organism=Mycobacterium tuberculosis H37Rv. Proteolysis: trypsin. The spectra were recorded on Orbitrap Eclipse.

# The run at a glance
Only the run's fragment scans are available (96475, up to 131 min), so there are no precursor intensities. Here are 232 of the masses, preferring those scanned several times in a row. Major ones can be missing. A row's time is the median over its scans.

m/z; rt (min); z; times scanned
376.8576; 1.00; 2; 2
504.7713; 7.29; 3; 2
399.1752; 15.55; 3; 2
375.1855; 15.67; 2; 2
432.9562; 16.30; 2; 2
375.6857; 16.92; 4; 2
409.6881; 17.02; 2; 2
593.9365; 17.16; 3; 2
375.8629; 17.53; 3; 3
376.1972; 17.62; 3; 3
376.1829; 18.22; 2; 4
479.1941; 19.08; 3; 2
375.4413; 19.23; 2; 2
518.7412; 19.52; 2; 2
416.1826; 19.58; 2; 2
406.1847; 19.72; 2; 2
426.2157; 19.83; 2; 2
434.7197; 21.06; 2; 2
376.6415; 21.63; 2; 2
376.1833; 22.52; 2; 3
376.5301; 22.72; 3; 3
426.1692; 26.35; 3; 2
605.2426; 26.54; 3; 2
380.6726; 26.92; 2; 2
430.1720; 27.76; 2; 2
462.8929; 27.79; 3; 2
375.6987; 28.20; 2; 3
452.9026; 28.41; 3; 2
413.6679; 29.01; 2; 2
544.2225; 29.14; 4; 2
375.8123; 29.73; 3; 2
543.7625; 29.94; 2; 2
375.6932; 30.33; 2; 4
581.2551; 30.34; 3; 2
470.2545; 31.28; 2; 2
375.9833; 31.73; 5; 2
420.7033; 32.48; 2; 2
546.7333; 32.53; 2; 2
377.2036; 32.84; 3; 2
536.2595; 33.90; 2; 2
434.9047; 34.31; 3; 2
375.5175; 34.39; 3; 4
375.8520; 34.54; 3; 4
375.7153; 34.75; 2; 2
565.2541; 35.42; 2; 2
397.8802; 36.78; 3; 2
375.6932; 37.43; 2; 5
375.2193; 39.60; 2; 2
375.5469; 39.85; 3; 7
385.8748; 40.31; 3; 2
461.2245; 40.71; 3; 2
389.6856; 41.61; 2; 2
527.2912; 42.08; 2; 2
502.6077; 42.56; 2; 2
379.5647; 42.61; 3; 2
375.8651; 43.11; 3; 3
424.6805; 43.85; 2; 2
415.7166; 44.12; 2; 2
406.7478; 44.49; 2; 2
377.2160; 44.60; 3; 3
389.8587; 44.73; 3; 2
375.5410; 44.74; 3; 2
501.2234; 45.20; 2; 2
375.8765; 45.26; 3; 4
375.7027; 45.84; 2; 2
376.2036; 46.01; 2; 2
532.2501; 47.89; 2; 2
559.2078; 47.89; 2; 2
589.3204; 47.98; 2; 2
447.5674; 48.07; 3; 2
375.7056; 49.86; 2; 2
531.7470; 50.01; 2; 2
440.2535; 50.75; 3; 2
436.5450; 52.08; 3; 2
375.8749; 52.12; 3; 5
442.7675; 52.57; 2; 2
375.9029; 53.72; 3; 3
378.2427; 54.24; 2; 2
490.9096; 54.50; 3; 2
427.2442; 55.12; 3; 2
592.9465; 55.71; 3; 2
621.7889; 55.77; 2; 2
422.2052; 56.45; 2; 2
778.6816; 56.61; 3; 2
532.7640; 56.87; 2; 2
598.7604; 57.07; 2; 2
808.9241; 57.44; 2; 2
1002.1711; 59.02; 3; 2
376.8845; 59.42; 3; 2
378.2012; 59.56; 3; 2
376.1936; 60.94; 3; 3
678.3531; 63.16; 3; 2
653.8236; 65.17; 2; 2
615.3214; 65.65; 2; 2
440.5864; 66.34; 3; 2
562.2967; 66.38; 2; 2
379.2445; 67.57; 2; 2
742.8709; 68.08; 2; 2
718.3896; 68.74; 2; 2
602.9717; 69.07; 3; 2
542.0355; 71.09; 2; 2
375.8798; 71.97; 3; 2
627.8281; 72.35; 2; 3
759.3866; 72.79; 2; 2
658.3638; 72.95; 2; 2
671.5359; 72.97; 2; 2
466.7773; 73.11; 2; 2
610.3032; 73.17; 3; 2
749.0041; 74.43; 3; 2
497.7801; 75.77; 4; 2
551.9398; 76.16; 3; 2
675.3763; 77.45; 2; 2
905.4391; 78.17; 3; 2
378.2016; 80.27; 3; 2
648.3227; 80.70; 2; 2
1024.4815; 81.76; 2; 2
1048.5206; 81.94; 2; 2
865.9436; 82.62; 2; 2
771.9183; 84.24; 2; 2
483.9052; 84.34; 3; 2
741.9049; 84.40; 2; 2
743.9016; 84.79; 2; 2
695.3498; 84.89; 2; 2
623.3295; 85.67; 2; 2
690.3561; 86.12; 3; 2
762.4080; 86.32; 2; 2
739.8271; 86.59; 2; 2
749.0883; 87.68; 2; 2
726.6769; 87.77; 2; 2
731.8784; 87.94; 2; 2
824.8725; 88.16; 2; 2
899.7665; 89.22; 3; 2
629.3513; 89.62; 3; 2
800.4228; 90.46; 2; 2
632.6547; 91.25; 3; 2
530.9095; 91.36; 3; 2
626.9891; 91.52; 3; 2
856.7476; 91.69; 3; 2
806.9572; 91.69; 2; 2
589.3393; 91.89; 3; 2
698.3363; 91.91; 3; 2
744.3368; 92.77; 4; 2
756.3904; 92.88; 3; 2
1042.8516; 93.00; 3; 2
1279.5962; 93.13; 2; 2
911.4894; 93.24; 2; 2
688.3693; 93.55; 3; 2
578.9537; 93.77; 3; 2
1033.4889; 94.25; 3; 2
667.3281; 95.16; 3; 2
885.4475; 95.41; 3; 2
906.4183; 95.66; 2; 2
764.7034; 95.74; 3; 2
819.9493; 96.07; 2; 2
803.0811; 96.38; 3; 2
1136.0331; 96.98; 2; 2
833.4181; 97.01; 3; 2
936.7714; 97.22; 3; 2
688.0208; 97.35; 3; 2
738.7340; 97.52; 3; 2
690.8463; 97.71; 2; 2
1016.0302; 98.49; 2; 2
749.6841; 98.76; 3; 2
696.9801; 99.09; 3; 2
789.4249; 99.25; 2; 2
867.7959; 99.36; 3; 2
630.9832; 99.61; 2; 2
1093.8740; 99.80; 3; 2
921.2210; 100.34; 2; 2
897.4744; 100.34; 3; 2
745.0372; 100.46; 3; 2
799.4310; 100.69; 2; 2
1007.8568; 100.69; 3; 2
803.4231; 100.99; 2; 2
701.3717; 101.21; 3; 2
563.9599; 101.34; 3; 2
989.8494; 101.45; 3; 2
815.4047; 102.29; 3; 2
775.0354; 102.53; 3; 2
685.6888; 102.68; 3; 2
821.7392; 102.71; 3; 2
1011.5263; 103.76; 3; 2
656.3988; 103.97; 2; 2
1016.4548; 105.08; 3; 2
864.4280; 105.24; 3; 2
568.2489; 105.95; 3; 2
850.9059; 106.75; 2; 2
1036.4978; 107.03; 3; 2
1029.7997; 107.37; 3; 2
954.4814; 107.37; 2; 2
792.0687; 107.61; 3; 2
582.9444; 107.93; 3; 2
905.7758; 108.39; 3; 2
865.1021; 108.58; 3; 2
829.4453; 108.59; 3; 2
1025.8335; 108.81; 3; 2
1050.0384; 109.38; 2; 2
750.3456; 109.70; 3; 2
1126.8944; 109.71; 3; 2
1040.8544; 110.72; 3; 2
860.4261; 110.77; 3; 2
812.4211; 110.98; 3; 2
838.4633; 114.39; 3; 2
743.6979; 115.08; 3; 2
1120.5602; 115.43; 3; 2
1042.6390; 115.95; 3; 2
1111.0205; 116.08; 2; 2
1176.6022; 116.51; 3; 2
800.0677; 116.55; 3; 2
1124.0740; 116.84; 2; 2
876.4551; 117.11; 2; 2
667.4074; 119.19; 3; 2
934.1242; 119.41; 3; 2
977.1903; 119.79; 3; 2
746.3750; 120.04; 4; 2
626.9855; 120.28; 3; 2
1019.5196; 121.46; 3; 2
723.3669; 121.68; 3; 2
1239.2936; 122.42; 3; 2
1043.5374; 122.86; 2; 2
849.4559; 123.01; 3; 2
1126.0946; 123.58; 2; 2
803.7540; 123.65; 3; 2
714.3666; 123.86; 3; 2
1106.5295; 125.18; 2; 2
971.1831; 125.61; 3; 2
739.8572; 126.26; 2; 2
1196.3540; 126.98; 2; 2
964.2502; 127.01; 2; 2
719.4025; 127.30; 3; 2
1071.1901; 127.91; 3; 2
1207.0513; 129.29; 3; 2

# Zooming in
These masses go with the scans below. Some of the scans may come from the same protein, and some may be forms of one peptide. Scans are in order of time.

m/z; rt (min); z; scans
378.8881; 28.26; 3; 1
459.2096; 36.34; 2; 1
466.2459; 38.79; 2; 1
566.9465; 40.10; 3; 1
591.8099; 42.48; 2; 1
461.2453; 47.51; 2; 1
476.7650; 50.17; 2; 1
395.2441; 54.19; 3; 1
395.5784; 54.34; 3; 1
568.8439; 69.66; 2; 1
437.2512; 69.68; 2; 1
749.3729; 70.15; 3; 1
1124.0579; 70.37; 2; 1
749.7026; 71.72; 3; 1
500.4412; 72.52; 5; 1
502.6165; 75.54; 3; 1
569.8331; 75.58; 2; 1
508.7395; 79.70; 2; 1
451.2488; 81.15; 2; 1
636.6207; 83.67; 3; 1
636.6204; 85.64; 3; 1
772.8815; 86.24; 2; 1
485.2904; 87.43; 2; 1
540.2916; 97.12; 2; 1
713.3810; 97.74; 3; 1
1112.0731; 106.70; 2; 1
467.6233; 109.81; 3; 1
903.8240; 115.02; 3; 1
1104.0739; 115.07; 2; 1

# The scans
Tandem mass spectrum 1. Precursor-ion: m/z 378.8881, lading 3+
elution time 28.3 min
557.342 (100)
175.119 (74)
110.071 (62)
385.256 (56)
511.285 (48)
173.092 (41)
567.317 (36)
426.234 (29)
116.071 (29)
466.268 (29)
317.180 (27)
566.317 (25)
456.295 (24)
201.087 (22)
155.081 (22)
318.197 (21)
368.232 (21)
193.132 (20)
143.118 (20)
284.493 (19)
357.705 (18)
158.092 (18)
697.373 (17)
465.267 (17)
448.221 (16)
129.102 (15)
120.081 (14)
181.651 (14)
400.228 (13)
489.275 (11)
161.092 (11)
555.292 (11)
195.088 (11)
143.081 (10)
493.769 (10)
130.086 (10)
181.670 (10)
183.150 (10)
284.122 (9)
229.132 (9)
Best hit: IGIHTGRPQR
Assignment confidence: 0.99
Ions assigned: y1 (175.119), y3 (400.228), y6++ (357.705), y7++ (426.234), y7+++ (284.493), y9++ (511.285), y1-NH3 (158.092), y6-NH3 (697.373), a2 (143.118), H immonium (110.071)

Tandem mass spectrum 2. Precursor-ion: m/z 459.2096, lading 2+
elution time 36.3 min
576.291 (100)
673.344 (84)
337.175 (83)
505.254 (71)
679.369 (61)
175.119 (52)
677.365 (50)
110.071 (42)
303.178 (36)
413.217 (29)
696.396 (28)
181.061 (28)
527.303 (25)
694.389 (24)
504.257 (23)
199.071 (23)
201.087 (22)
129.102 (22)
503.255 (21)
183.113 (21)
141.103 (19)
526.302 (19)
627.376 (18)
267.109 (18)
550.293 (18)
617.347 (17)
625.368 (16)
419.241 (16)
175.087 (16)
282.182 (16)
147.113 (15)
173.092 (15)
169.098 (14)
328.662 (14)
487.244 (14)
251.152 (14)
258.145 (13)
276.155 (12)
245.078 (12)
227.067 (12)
Best hit: EDPAW[Oxidation]QR
Assignment confidence: 0.90
Ions assigned: y1 (175.119), y2 (303.178), y3 (505.254), y4 (576.291), y5 (673.344), y5++ (337.175), b2 (245.078), y3-H2O (487.244), y5-NH3++ (328.662), b2-H2O (227.067), int. PA-CO (141.103), int. PA (169.098)

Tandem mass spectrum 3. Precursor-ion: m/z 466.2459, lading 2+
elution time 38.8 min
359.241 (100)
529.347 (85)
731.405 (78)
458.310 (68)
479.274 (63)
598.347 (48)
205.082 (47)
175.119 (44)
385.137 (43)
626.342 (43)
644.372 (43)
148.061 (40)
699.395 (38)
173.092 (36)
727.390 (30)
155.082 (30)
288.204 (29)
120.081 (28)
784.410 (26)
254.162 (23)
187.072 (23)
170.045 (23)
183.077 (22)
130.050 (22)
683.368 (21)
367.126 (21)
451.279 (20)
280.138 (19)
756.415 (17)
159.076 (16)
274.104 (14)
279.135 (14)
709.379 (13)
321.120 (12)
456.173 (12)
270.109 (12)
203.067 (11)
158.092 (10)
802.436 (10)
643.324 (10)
Best hit: EASDAVALR
Assignment confidence: 0.99
Ions assigned: y1 (175.119), y2 (288.204), y3 (359.241), y4 (458.310), y5 (529.347), y6 (644.372), y7 (731.405), y8 (802.436), y1-NH3 (158.092), b2-H2O (183.077), b3-H2O (270.109), b4-H2O (385.137), b5-H2O (456.173), a2 (173.092), int. AS (159.076), int. DA (187.072), int. SD (203.067), int. ASD (274.104)
Likely also present: RPPQFTGE, 2+, precursor 466.24. Ions: y1 (148.061), y2 (205.082), b2 (254.162), b4 (479.274), b5 (626.342), b6 (727.390), b7 (784.410)

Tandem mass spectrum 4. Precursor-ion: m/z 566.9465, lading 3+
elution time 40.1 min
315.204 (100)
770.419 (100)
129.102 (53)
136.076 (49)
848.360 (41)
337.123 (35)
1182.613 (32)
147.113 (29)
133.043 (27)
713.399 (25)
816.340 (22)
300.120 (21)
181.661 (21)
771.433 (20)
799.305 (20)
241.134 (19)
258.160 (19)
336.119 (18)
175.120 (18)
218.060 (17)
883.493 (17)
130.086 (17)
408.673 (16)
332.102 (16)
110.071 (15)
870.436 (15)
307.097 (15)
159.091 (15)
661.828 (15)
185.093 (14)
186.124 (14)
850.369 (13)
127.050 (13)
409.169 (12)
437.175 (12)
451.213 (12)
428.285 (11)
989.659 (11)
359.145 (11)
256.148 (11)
Best hit: C[Carbamidomethyl]GNGKPSDLGGNNLPAK
Assignment confidence: 0.99
Ions assigned: y1 (147.113), y3 (315.204), y4 (428.285), y7 (713.399), y8 (770.419), y9 (883.493), y12 (1182.613), b2 (218.060), b3 (332.102), b8 (816.340), b8++ (408.673), y1-H2O (129.102), y1-NH3 (130.086), b8-NH3 (799.305), a1 (133.043), int. PS (185.093), int. GK (186.124), int. PSD (300.120)

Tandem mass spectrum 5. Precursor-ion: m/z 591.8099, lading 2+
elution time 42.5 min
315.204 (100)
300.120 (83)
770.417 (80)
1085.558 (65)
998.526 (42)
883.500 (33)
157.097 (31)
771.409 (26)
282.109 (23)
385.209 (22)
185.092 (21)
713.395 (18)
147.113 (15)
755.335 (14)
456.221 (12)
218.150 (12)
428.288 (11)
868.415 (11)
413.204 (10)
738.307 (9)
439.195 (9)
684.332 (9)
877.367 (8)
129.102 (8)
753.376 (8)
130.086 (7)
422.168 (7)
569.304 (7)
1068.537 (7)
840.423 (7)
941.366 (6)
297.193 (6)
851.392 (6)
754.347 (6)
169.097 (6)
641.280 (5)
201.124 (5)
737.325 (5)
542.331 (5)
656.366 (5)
Against scan 4, this peptide measures about 516.21 Da lighter. Recurring here: that scan's y1, y3, y4, y7, y8 and y9. Moved by the same mass: scan 4's b8 to 300.120 (b3 here).
Best hit: PSDLGGNNLPAK
Assignment confidence: 0.99
Ions assigned: y1 (147.113), y2 (218.150), y3 (315.204), y4 (428.288), y5 (542.331), y6 (656.366), y7 (713.395), y8 (770.417), y9 (883.500), y10 (998.526), y11 (1085.558), b2 (185.092), b3 (300.120), b4 (413.204), b8 (755.335), b9 (868.415), y1-H2O (129.102), y1-NH3 (130.086), y2-NH3 (201.124), y3-H2O (297.193), y11-NH3 (1068.537), b3-H2O (282.109), b8-H2O (737.325), b8-NH3 (738.307), b9-NH3 (851.392), a2 (157.097), a4 (385.209), a9 (840.423), int. PA (169.097)

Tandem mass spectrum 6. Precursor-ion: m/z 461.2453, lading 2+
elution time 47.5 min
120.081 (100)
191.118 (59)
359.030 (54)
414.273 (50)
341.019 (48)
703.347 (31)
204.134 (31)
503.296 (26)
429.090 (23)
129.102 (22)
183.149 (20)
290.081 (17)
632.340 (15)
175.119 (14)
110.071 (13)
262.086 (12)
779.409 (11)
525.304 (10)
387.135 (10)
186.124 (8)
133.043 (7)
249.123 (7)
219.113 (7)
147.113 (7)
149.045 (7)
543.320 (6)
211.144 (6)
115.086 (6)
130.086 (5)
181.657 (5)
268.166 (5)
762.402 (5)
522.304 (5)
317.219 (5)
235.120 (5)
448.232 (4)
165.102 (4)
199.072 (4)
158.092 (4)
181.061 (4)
Best hit: AAFESAGIR
Assignment confidence: 0.99
Ions assigned: y1 (175.119), y5 (503.296), y6 (632.340), y7 (779.409), y1-NH3 (158.092), a2 (115.086), F immonium (120.081)

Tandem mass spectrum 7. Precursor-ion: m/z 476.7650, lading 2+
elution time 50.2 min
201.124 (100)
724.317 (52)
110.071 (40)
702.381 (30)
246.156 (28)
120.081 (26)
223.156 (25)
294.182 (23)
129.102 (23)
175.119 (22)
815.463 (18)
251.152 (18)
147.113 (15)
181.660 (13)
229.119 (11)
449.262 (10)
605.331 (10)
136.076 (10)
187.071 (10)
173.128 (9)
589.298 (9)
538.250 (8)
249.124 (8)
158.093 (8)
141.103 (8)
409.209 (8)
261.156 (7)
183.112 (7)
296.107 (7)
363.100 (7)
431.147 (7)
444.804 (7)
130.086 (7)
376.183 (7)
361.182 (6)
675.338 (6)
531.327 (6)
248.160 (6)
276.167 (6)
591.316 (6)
Best hit: HLLLDDAR
Assignment confidence: 0.99
Ions assigned: y1 (175.119), y2 (246.156), y3 (361.182), y5 (589.298), y6 (702.381), y7 (815.463), b2 (251.152), y1-NH3 (158.093), a2 (223.156), H immonium (110.071)

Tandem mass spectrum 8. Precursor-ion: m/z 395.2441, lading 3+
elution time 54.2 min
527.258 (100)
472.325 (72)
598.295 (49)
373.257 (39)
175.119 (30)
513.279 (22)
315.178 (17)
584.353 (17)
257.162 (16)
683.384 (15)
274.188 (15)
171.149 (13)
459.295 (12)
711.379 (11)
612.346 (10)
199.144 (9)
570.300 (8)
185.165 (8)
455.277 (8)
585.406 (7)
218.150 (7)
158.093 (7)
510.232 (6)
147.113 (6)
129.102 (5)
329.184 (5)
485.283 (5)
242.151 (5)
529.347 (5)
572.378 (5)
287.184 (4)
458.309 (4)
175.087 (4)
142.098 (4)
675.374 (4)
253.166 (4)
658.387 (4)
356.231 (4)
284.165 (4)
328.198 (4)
Best hit: LRENVLLQAK
Assignment confidence: 0.90
Ions assigned: y1 (147.113), y2 (218.150), y4 (459.295), y5 (572.378), b4 (513.279), b5 (612.346), y1-H2O (129.102), y3-H2O (328.198), y3-NH3 (329.184), b2-NH3 (253.166), a4 (485.283), a5 (584.353)

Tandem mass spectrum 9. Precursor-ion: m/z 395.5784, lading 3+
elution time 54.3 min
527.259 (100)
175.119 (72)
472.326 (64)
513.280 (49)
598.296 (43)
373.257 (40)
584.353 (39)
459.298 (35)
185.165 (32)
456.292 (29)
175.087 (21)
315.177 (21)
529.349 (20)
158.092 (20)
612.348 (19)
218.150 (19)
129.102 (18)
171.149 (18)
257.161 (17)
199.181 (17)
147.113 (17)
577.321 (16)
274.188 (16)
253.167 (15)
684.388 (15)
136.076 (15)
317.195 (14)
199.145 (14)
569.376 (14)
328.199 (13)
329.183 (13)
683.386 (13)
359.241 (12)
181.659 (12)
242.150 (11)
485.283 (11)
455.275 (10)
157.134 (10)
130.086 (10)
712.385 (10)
Best hit: LRENVLLQAK selected as M+1
Assignment confidence: 0.99
Ions assigned: y1 (147.113), y2 (218.150), y4 (459.298), b4 (513.280), b5 (612.348), y1-H2O (129.102), y1-NH3 (130.086), y3-H2O (328.199), y3-NH3 (329.183), b2-NH3 (253.167), a4 (485.283), a5 (584.353)

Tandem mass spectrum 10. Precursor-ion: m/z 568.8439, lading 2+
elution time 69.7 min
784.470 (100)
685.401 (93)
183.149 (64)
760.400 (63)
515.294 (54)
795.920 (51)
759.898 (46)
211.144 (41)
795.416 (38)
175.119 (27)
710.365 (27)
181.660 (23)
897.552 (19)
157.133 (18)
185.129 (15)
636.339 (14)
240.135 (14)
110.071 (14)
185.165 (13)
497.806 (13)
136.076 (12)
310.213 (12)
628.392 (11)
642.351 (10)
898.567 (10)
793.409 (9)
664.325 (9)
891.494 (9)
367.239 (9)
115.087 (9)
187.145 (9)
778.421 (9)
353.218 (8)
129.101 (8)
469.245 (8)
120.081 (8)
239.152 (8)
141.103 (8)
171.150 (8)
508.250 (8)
Best hit: AAPIVGLPAATR
Assignment confidence: 0.99
Ions assigned: y1 (175.119), y5 (515.294), y7 (685.401), y8 (784.470), y9 (897.552), y10++ (497.806), b3 (240.135), b4 (353.218), a2 (115.087), int. PIV (310.213)

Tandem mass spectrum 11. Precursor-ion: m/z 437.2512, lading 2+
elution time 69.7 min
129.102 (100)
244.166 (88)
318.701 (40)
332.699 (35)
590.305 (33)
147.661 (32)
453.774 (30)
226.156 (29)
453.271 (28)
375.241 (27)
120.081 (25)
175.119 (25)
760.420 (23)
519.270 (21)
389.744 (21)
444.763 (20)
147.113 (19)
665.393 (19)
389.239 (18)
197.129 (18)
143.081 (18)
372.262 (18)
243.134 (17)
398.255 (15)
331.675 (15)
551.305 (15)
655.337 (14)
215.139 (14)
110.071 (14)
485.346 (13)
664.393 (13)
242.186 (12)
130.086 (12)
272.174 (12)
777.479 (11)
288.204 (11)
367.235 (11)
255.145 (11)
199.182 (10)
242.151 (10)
Best hit: LGLAGW[Trp->Kynurenin]PR
Assignment confidence: 0.40
Ions assigned: y1 (175.119), y2 (272.174), y4 (519.270), y5 (590.305), y7 (760.420), y2-NH3 (255.145)

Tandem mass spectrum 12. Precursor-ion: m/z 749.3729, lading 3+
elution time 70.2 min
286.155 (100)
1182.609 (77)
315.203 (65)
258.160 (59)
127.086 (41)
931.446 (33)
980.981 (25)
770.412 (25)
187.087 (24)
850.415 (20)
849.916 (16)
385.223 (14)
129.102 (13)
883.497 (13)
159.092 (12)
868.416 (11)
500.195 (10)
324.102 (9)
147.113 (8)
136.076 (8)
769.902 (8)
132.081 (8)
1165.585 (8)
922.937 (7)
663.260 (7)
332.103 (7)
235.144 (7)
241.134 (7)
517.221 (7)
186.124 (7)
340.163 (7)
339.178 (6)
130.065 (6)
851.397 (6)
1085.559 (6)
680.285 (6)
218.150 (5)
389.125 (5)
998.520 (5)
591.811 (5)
Relative to scan 4, this peptide measures about 547.28 Da heavier. Recurring here: scan 4's y1, y3, y8, y9 and y12.
Best hit: VWVYC[Carbamidomethyl]GNGKPSDLGGNNLPAK
Assignment confidence: 0.99
Ions assigned: y1 (147.113), y2 (218.150), y3 (315.203), y8 (770.412), y9 (883.497), y10 (998.520), y11 (1085.559), y12 (1182.609), y12++ (591.811), y16++ (769.902), y17++ (849.916), y18++ (931.446), y19++ (980.981), b2 (286.155), b3 (385.223), y1-H2O (129.102), y12-NH3 (1165.585), y18-NH3++ (922.937), a2 (258.160), int. GK (186.124), int. YC[Carbamidomethyl] (324.102), int. C[Carbamidomethyl]GN (332.103), int. C[Carbamidomethyl]GNG (389.125), Y immonium (136.076), W immonium (159.092), y17++ M+1 (850.415)

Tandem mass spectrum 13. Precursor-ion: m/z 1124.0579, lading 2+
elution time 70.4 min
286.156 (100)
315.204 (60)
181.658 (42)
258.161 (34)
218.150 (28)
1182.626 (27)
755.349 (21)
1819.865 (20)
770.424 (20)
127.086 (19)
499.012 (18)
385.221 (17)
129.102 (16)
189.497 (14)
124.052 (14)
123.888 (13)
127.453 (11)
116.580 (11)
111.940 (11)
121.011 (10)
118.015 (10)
Best hit: VWVYC[Carbamidomethyl]GNGKPSDLGGNNLPAK selected as M+1
Assignment confidence: 0.90
Ions assigned: y2 (218.150), y3 (315.204), y8 (770.424), y12 (1182.626), b2 (286.156), b3 (385.221), y1-H2O (129.102), a2 (258.161)

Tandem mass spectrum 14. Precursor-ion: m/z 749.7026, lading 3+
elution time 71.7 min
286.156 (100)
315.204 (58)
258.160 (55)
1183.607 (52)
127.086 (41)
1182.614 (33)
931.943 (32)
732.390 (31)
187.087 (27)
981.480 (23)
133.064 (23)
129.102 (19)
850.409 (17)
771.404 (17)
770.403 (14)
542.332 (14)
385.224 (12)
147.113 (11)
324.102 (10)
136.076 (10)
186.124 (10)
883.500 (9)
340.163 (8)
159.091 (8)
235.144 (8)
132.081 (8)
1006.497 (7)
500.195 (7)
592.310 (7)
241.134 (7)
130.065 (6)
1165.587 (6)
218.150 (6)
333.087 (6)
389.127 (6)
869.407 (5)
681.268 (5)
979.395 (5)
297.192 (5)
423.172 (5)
Relative to scan 12, the neutral mass is about 0.99 Da heavier. Shared peaks include scan 12's b2, b3, y1, y2 and y3. Shifted by that mass, divided by the ion's charge: scan 12's y8 to 771.404, y12 to 1183.607, y12++ to 592.310, y16++ to 770.403, y17++ to 850.409.
Best hit: VWVYC[Carbamidomethyl]GNGKPSDLGGN[Deamidated]NLPAK
Assignment confidence: 0.90
Ions assigned: y1 (147.113), y2 (218.150), y3 (315.204), y5 (542.332), y8 (771.404), y12 (1183.607), y12++ (592.310), y16++ (770.403), y17++ (850.409), y18++ (931.943), y19++ (981.480), b2 (286.156), b3 (385.224), y1-H2O (129.102), y3-H2O (297.192), y12-H2O (1165.587), a2 (258.160), int. GK (186.124), int. YC[Carbamidomethyl] (324.102), int. C[Carbamidomethyl]GNG (389.127), int. VYC[Carbamidomethyl] (423.172), Y immonium (136.076), W immonium (159.091)

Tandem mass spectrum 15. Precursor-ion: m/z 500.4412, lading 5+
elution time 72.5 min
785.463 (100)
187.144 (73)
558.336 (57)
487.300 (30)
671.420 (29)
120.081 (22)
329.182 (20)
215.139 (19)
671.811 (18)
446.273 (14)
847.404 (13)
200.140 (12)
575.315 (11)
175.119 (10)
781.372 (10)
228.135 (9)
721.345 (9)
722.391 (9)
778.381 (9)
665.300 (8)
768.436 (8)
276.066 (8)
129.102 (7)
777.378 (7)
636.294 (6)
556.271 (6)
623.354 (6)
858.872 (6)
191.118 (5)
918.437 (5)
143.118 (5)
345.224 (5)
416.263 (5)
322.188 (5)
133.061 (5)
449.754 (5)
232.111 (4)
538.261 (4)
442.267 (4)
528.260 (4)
Best hit: QALADGIIDC[Carbamidomethyl]VATDHAPHAEHEK
Assignment confidence: 0.90
Ions assigned: y7 (847.404), y8 (918.437), y9++ (528.260), y11++ (636.294), y12++ (671.811), y13++ (721.345), y15++ (858.872), b6 (556.271), y1-H2O (129.102), b6-H2O (538.261)
Likely also present: TLNLAAQLR, 2+, precursor 500.30. Ions: y1 (175.119), b2 (215.139), b3 (329.182), y3 (416.263), b4 (442.267), y4 (487.300), y5 (558.336), y6 (671.420), y7 (785.463)

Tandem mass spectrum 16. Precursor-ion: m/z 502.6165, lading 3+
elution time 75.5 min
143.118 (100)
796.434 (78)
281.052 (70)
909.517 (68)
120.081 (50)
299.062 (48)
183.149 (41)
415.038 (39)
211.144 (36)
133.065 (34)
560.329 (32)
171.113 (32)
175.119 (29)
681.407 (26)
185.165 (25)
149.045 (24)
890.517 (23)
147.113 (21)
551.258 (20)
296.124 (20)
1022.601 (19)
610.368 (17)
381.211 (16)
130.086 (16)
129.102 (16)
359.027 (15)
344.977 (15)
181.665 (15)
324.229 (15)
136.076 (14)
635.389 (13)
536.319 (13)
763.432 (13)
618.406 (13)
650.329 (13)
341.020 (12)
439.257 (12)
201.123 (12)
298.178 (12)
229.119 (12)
Best hit: AVESPLLDAGGHIVK
Assignment confidence: 0.99
Ions assigned: y1 (147.113), y6 (610.368), y7 (681.407), y8 (796.434), y9 (909.517), y10 (1022.601), y11++ (560.329), b2 (171.113), y1-H2O (129.102), y1-NH3 (130.086), y5-NH3 (536.319), a2 (143.118), int. SPL (298.178), int. PLL (324.229), int. PLLD (439.257)

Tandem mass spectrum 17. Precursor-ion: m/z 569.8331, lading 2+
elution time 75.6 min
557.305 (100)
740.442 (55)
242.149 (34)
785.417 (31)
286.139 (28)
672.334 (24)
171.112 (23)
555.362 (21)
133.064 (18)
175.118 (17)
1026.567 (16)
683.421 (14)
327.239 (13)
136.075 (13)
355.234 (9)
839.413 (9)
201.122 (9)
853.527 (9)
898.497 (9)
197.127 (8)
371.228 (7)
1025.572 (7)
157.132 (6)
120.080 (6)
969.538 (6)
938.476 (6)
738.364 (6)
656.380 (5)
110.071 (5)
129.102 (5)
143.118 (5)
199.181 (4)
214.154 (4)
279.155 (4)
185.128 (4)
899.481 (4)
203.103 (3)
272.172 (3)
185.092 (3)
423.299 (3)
Best hit: LGDLGGAPAVLR
Assignment confidence: 0.99
Ions assigned: y1 (175.118), y5 (555.362), y7 (683.421), y8 (740.442), y9 (853.527), y11 (1025.572), b2 (171.112), b3 (286.139), a2 (143.118)
Likely also present: LGALLDPAVDR, 2+, precursor 570.32. Ions: b3 (242.149), b4 (355.234), y5 (557.305), y6 (672.334), y7 (785.417), y8 (898.497), y9 (969.538)

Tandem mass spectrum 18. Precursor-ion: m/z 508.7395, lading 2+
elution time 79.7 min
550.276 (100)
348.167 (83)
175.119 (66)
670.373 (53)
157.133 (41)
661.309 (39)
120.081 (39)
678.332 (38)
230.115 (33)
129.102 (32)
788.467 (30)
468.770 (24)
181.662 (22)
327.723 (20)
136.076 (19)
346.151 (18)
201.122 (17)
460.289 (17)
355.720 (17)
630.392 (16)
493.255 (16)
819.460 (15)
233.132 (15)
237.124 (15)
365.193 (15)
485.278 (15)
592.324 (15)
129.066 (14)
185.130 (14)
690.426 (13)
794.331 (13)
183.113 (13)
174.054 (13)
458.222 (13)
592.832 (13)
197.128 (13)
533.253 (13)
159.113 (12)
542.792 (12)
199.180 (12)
Best hit: no confident match

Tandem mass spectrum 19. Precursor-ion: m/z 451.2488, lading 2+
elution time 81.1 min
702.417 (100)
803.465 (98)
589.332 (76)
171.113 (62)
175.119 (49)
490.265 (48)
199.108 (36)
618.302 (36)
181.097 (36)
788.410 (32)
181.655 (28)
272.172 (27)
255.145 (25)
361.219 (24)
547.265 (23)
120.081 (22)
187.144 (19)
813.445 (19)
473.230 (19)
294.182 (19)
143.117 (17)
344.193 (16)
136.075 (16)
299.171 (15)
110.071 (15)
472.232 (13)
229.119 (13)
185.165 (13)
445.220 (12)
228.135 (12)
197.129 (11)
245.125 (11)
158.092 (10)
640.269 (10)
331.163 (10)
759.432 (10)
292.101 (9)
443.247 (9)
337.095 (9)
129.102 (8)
Best hit: LGLAGW[Dioxidation]PR
Assignment confidence: 0.90
Ions assigned: y1 (175.119), y2 (272.172), y4 (547.265), y5 (618.302), y7 (788.410), b2 (171.113), y1-NH3 (158.092), y2-NH3 (255.145), y3-H2O (472.232), a2 (143.117), int. GLAG (299.171)

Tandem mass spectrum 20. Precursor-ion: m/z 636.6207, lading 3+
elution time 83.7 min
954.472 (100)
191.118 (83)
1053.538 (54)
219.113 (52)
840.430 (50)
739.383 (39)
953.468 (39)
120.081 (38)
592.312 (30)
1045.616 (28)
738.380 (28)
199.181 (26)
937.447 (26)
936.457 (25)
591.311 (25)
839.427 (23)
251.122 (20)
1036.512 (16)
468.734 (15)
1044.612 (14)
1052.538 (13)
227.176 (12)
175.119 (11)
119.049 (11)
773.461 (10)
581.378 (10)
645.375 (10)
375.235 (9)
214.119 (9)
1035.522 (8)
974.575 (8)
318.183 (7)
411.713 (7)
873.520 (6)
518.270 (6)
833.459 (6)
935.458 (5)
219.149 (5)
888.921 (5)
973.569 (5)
Best hit: MFSDDGVC[Carbamidomethyl]VHDPLIM[Oxidation]R
Assignment confidence: 0.60
Ions assigned: y1 (175.119), y5 (645.375), y15++ (888.921), y5-CH4SO (581.378), y7-CH4SO (833.459), a2 (251.122), F immonium (120.081)
Likely also present: AFVNTFSESLR, 2+, precursor 635.83. Ions: b2 (219.113), b3 (318.183), y3 (375.235), y5 (591.311), y6 (738.380), y7 (839.427), y8 (953.468), y9 (1052.538)

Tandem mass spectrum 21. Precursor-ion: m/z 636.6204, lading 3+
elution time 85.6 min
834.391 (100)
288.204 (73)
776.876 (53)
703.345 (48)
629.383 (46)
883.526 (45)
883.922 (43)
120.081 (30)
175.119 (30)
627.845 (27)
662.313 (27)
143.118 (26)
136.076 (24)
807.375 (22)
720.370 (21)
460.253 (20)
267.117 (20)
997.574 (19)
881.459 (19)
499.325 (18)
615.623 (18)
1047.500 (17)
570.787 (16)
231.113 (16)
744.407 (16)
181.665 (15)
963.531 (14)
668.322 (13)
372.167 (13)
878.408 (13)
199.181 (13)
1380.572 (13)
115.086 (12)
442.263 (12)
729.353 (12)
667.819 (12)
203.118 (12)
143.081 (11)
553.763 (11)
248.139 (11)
Best hit: M[Oxidation]FSDDGVC[Carbamidomethyl]VHDPLIMR
Assignment confidence: 0.90
Ions assigned: y1 (175.119), y5 (629.383), y6 (744.407), y9++ (570.787), y14++ (807.375), b2-CH4SO (231.113), a2 (267.117), F immonium (120.081)

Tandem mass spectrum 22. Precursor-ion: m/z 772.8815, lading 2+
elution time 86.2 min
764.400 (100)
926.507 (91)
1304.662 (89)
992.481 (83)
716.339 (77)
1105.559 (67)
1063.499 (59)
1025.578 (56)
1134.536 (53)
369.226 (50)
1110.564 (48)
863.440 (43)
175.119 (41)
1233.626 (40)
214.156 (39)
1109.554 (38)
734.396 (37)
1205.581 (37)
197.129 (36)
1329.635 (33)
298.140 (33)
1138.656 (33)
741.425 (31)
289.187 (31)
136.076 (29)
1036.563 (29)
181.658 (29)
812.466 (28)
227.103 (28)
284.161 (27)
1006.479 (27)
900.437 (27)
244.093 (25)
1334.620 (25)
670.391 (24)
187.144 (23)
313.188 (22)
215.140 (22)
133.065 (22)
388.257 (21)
Best hit: IPEAAGGWTDC[Carbamidomethyl]VLR
Assignment confidence: 0.99
Ions assigned: y1 (175.119), y8 (1006.479), y9 (1063.499), y10 (1134.536), y11 (1205.581), y12 (1334.620), y13++ (716.339)
Likely also present: DAGYLVNAAAPDVIR, 2+, precursor 772.91. Ions: b3 (244.093), y6 (670.391), y7 (741.425), y8 (812.466), y9 (926.507), y10 (1025.578), y11 (1138.656)

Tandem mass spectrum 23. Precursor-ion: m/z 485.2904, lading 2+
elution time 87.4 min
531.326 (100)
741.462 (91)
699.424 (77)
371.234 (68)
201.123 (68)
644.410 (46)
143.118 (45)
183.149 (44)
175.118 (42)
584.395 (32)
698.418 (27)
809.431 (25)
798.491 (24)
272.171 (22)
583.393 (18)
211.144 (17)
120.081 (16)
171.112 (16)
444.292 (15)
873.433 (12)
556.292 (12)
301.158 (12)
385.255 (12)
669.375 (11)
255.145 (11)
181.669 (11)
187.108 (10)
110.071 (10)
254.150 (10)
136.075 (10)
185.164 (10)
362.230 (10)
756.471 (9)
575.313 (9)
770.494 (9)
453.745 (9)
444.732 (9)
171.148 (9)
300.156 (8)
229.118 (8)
Best hit: DIPLSGLVR
Assignment confidence: 0.99
Ions assigned: y1 (175.118), y4 (444.292), y5 (531.326), y6 (644.410), y7 (741.462), y7++ (371.234), b2 (229.118), y7-H2O++ (362.230), a2 (201.123), int. GL-CO (143.118), int. GL (171.112), int. IP-CO (183.149), int. IP (211.144)

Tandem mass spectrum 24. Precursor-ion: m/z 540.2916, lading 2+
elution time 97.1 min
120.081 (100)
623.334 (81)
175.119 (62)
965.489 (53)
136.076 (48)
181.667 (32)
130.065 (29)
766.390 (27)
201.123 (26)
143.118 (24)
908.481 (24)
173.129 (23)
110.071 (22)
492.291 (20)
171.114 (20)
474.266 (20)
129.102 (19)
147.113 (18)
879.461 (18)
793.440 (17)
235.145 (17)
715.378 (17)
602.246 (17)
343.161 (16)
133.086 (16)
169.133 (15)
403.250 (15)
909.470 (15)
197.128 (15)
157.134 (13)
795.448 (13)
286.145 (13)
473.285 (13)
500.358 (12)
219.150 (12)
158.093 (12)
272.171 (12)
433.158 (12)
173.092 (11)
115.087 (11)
Best hit: LGDGIMAVFR selected as M+1
Assignment confidence: 0.99
Ions assigned: y1 (175.119), y4 (492.291), y5 (623.334), y7 (793.440), y9 (965.489), b2 (171.114), b4 (343.161), y1-NH3 (158.093), a2 (143.118), F immonium (120.081)

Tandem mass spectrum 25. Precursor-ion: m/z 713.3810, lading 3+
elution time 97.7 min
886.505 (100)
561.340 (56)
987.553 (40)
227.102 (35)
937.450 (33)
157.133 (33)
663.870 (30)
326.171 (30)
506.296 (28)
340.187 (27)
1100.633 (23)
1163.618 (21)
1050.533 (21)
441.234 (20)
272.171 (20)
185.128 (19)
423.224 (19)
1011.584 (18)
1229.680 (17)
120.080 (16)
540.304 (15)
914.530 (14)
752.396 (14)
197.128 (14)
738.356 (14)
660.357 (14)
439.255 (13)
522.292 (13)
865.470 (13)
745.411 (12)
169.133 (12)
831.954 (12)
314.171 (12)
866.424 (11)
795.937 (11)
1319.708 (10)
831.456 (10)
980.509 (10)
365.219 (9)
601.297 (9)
Best hit: ALEYATGLGVLIAQHAEEPR
Assignment confidence: 0.99
Ions assigned: y2 (272.171), y5 (601.297), y6 (738.356), y7 (866.424), y8 (937.450), y9 (1050.533), y10 (1163.618), y12 (1319.708), y12++ (660.357), y14++ (745.411), y15++ (795.937), y16++ (831.456), b2 (185.128), b3 (314.171), a2 (157.133), y16++ M+1 (831.954)
Likely also present: VPELTPLDPVFAK, 2+, precursor 713.40. Ions: b2 (197.128), b3 (326.171), y3 (365.219), b4 (439.255), b5 (540.304), y5 (561.340), b8 (865.470), y8 (886.505), y9 (987.553), y10 (1100.633), y11 (1229.680)

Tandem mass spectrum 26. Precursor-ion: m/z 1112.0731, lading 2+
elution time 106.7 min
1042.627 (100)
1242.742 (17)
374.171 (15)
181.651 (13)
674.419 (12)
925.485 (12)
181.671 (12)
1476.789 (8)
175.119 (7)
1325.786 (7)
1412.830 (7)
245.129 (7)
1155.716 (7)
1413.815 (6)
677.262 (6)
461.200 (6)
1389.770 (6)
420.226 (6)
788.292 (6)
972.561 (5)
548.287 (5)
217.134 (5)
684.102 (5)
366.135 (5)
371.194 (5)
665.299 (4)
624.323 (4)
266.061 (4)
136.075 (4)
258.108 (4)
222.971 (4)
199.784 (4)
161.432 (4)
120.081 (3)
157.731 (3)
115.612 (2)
Best hit: SANTPFESM[Oxidation]SLPATVTATLLR
Assignment confidence: 0.90
Ions assigned: y1 (175.119), y6 (674.419), y10 (1042.627), y11 (1155.716), y12 (1242.742), y13 (1389.770), y14 (1476.789), y17++ (925.485), b4 (374.171), y13-CH4SO (1325.786), a3 (245.129), int. PFES (461.200), F immonium (120.081)

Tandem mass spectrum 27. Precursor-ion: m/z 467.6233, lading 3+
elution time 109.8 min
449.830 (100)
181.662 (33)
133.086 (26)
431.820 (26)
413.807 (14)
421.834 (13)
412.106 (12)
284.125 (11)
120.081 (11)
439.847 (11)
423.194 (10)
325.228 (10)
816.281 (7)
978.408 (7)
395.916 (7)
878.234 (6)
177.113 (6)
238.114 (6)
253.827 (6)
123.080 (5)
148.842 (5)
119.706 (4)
Best hit: no reliable match

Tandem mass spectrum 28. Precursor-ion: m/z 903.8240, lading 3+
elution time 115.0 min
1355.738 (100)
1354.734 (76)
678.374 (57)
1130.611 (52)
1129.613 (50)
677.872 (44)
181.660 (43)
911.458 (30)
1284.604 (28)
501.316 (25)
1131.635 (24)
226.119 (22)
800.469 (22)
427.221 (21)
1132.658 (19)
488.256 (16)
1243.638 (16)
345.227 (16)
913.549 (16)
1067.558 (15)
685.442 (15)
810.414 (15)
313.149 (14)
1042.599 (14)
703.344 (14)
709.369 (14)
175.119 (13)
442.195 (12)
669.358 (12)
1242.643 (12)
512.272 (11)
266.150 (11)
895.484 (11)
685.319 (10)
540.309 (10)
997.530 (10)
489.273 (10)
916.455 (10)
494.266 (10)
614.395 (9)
Best hit: GGIM[Oxidation]ISQPTLDLIPQSELDALGVVAR
Assignment confidence: 0.99
Ions assigned: y1 (175.119), y3 (345.227), y5 (501.316), y6 (614.395), y7 (685.442), y8 (800.469), y9 (913.549), y10 (1042.599), y11 (1129.613), y13 (1354.734), y13++ (677.872), b5 (488.256), b7 (703.344), b12 (1242.643), b13 (1355.738), y13-NH3++ (669.358), int. QP (226.119), int. SQP (313.149), int. PTLD (427.221), int. PQSE (442.195), y13++ M+1 (678.374), y11 M+1 (1130.611), b12 M+1 (1243.638)

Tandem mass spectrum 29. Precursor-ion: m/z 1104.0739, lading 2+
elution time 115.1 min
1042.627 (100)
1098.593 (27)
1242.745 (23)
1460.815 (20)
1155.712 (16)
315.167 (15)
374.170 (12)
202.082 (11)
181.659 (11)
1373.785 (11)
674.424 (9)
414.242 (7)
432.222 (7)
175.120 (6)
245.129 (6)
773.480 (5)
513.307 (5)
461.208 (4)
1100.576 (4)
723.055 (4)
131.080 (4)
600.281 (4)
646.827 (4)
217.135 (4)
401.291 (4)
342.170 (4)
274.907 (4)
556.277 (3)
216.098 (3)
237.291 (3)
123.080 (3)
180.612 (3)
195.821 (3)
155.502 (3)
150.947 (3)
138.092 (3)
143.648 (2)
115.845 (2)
Compared with scan 26, the neutral mass is about 16.00 Da lighter. The peaks in common include that scan's b4, y1, y6, y10, y11 and y12. Shifted by that mass: scan 26's y13 to 1373.785, y14 to 1460.815.
Best hit: SANTPFESMSLPATVTATLLR
Assignment confidence: 0.99
Ions assigned: y1 (175.120), y3 (401.291), y6 (674.424), y10 (1042.627), y11 (1155.712), y12 (1242.745), y13 (1373.785), y14 (1460.815), b4 (374.170), y10-NH3++ (513.307), b6-H2O (600.281), a2 (131.080), int. NT (216.098), int. PF-CO (217.135), int. PF (245.129), int. PFES (461.208)

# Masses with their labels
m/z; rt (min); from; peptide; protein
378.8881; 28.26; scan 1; IGIHTGRPQR; Adenylate cyclase (ATP pyrophosphate-lyase) (Adenylyl cyclase) (P94982)
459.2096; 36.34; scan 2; EDPAW[Oxidation]QR; fbpA
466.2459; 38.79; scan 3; EASDAVALR; pyrC
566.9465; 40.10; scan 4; C[Carbamidomethyl]GNGKPSDLGGNNLPAK; fbpA
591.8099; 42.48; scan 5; PSDLGGNNLPAK; fbpA
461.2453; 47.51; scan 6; AAFESAGIR; Conserved protein (O06829)
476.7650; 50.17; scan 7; HLLLDDAR; pyrC
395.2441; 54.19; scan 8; LRENVLLQAK; Conserved protein (I6XI06)
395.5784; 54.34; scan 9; LRENVLLQAK selected as M+1; Conserved protein (I6XI06)
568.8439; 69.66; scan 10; AAPIVGLPAATR; pabB
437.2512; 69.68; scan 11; LGLAGW[Trp->Kynurenin]PR (only a guess); pyrC, if the peptide is right
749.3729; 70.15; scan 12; VWVYC[Carbamidomethyl]GNGKPSDLGGNNLPAK; fbpA
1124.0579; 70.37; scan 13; VWVYC[Carbamidomethyl]GNGKPSDLGGNNLPAK selected as M+1; fbpA
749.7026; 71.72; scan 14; VWVYC[Carbamidomethyl]GNGKPSDLGGN[Deamidated]NLPAK; fbpA
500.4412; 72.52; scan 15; QALADGIIDC[Carbamidomethyl]VATDHAPHAEHEK; pyrC
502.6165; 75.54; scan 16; AVESPLLDAGGHIVK; Adenylate cyclase (ATP pyrophosphate-lyase) (Adenylyl cyclase) (P94982)
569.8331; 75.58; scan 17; LGDLGGAPAVLR; pabB
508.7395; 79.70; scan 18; no label; -
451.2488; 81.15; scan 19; LGLAGW[Dioxidation]PR; pyrC
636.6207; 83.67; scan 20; MFSDDGVC[Carbamidomethyl]VHDPLIM[Oxidation]R (uncertain); pyrC, if the peptide is right
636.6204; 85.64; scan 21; M[Oxidation]FSDDGVC[Carbamidomethyl]VHDPLIMR; pyrC
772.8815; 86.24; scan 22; IPEAAGGWTDC[Carbamidomethyl]VLR; pabB
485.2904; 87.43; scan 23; DIPLSGLVR; Conserved protein (O06829)
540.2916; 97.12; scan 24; LGDGIMAVFR selected as M+1; Adenylate cyclase (ATP pyrophosphate-lyase) (Adenylyl cyclase) (P94982)
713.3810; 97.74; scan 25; ALEYATGLGVLIAQHAEEPR; pyrC
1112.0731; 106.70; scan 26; SANTPFESM[Oxidation]SLPATVTATLLR; pyrC
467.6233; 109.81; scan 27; no label; -
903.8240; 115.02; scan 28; GGIM[Oxidation]ISQPTLDLIPQSELDALGVVAR; Adenylate cyclase (ATP pyrophosphate-lyase) (Adenylyl cyclase) (P94982)
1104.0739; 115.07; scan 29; SANTPFESMSLPATVTATLLR; pyrC

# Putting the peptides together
- Scans 1, 16, 24 and 28: 4 peptides of Adenylate cyclase (ATP pyrophosphate-lyase) (Adenylyl cyclase) (Rv1647, P94982). These scans cover residues 161-175, 177-186, 216-225 and 248-273 of its 316 residues.
- Scans 2, 4, 5, 12, 13 and 14: 4 peptides of Diacylglycerol acyltransferase/mycolyltransferase Ag85A (fbpA, P9WQP3). These scans cover residues 227-233 and 250-270 of its 338 residues.
- Scans 3, 7, 15, 19, 21, 25, 26 and 29: 7 peptides of Dihydroorotase (pyrC, P9WHL3). These scans cover residues 147-162, 164-183, 199-206, 259-266, 282-313 and 398-418 of its 430 residues. Scans 11 and 20 may belong here too.
- Scans 6 and 23: 2 peptides of Conserved protein (Rv1429, O06829). These scans cover residues 89-97 and 263-271 of its 422 residues.
- Scans 10, 17 and 22: 3 peptides of Probable para-aminobenzoate synthase component I PABD (pabB, O05591). These scans cover residues 36-47, 127-140 and 436-447 of its 458 residues.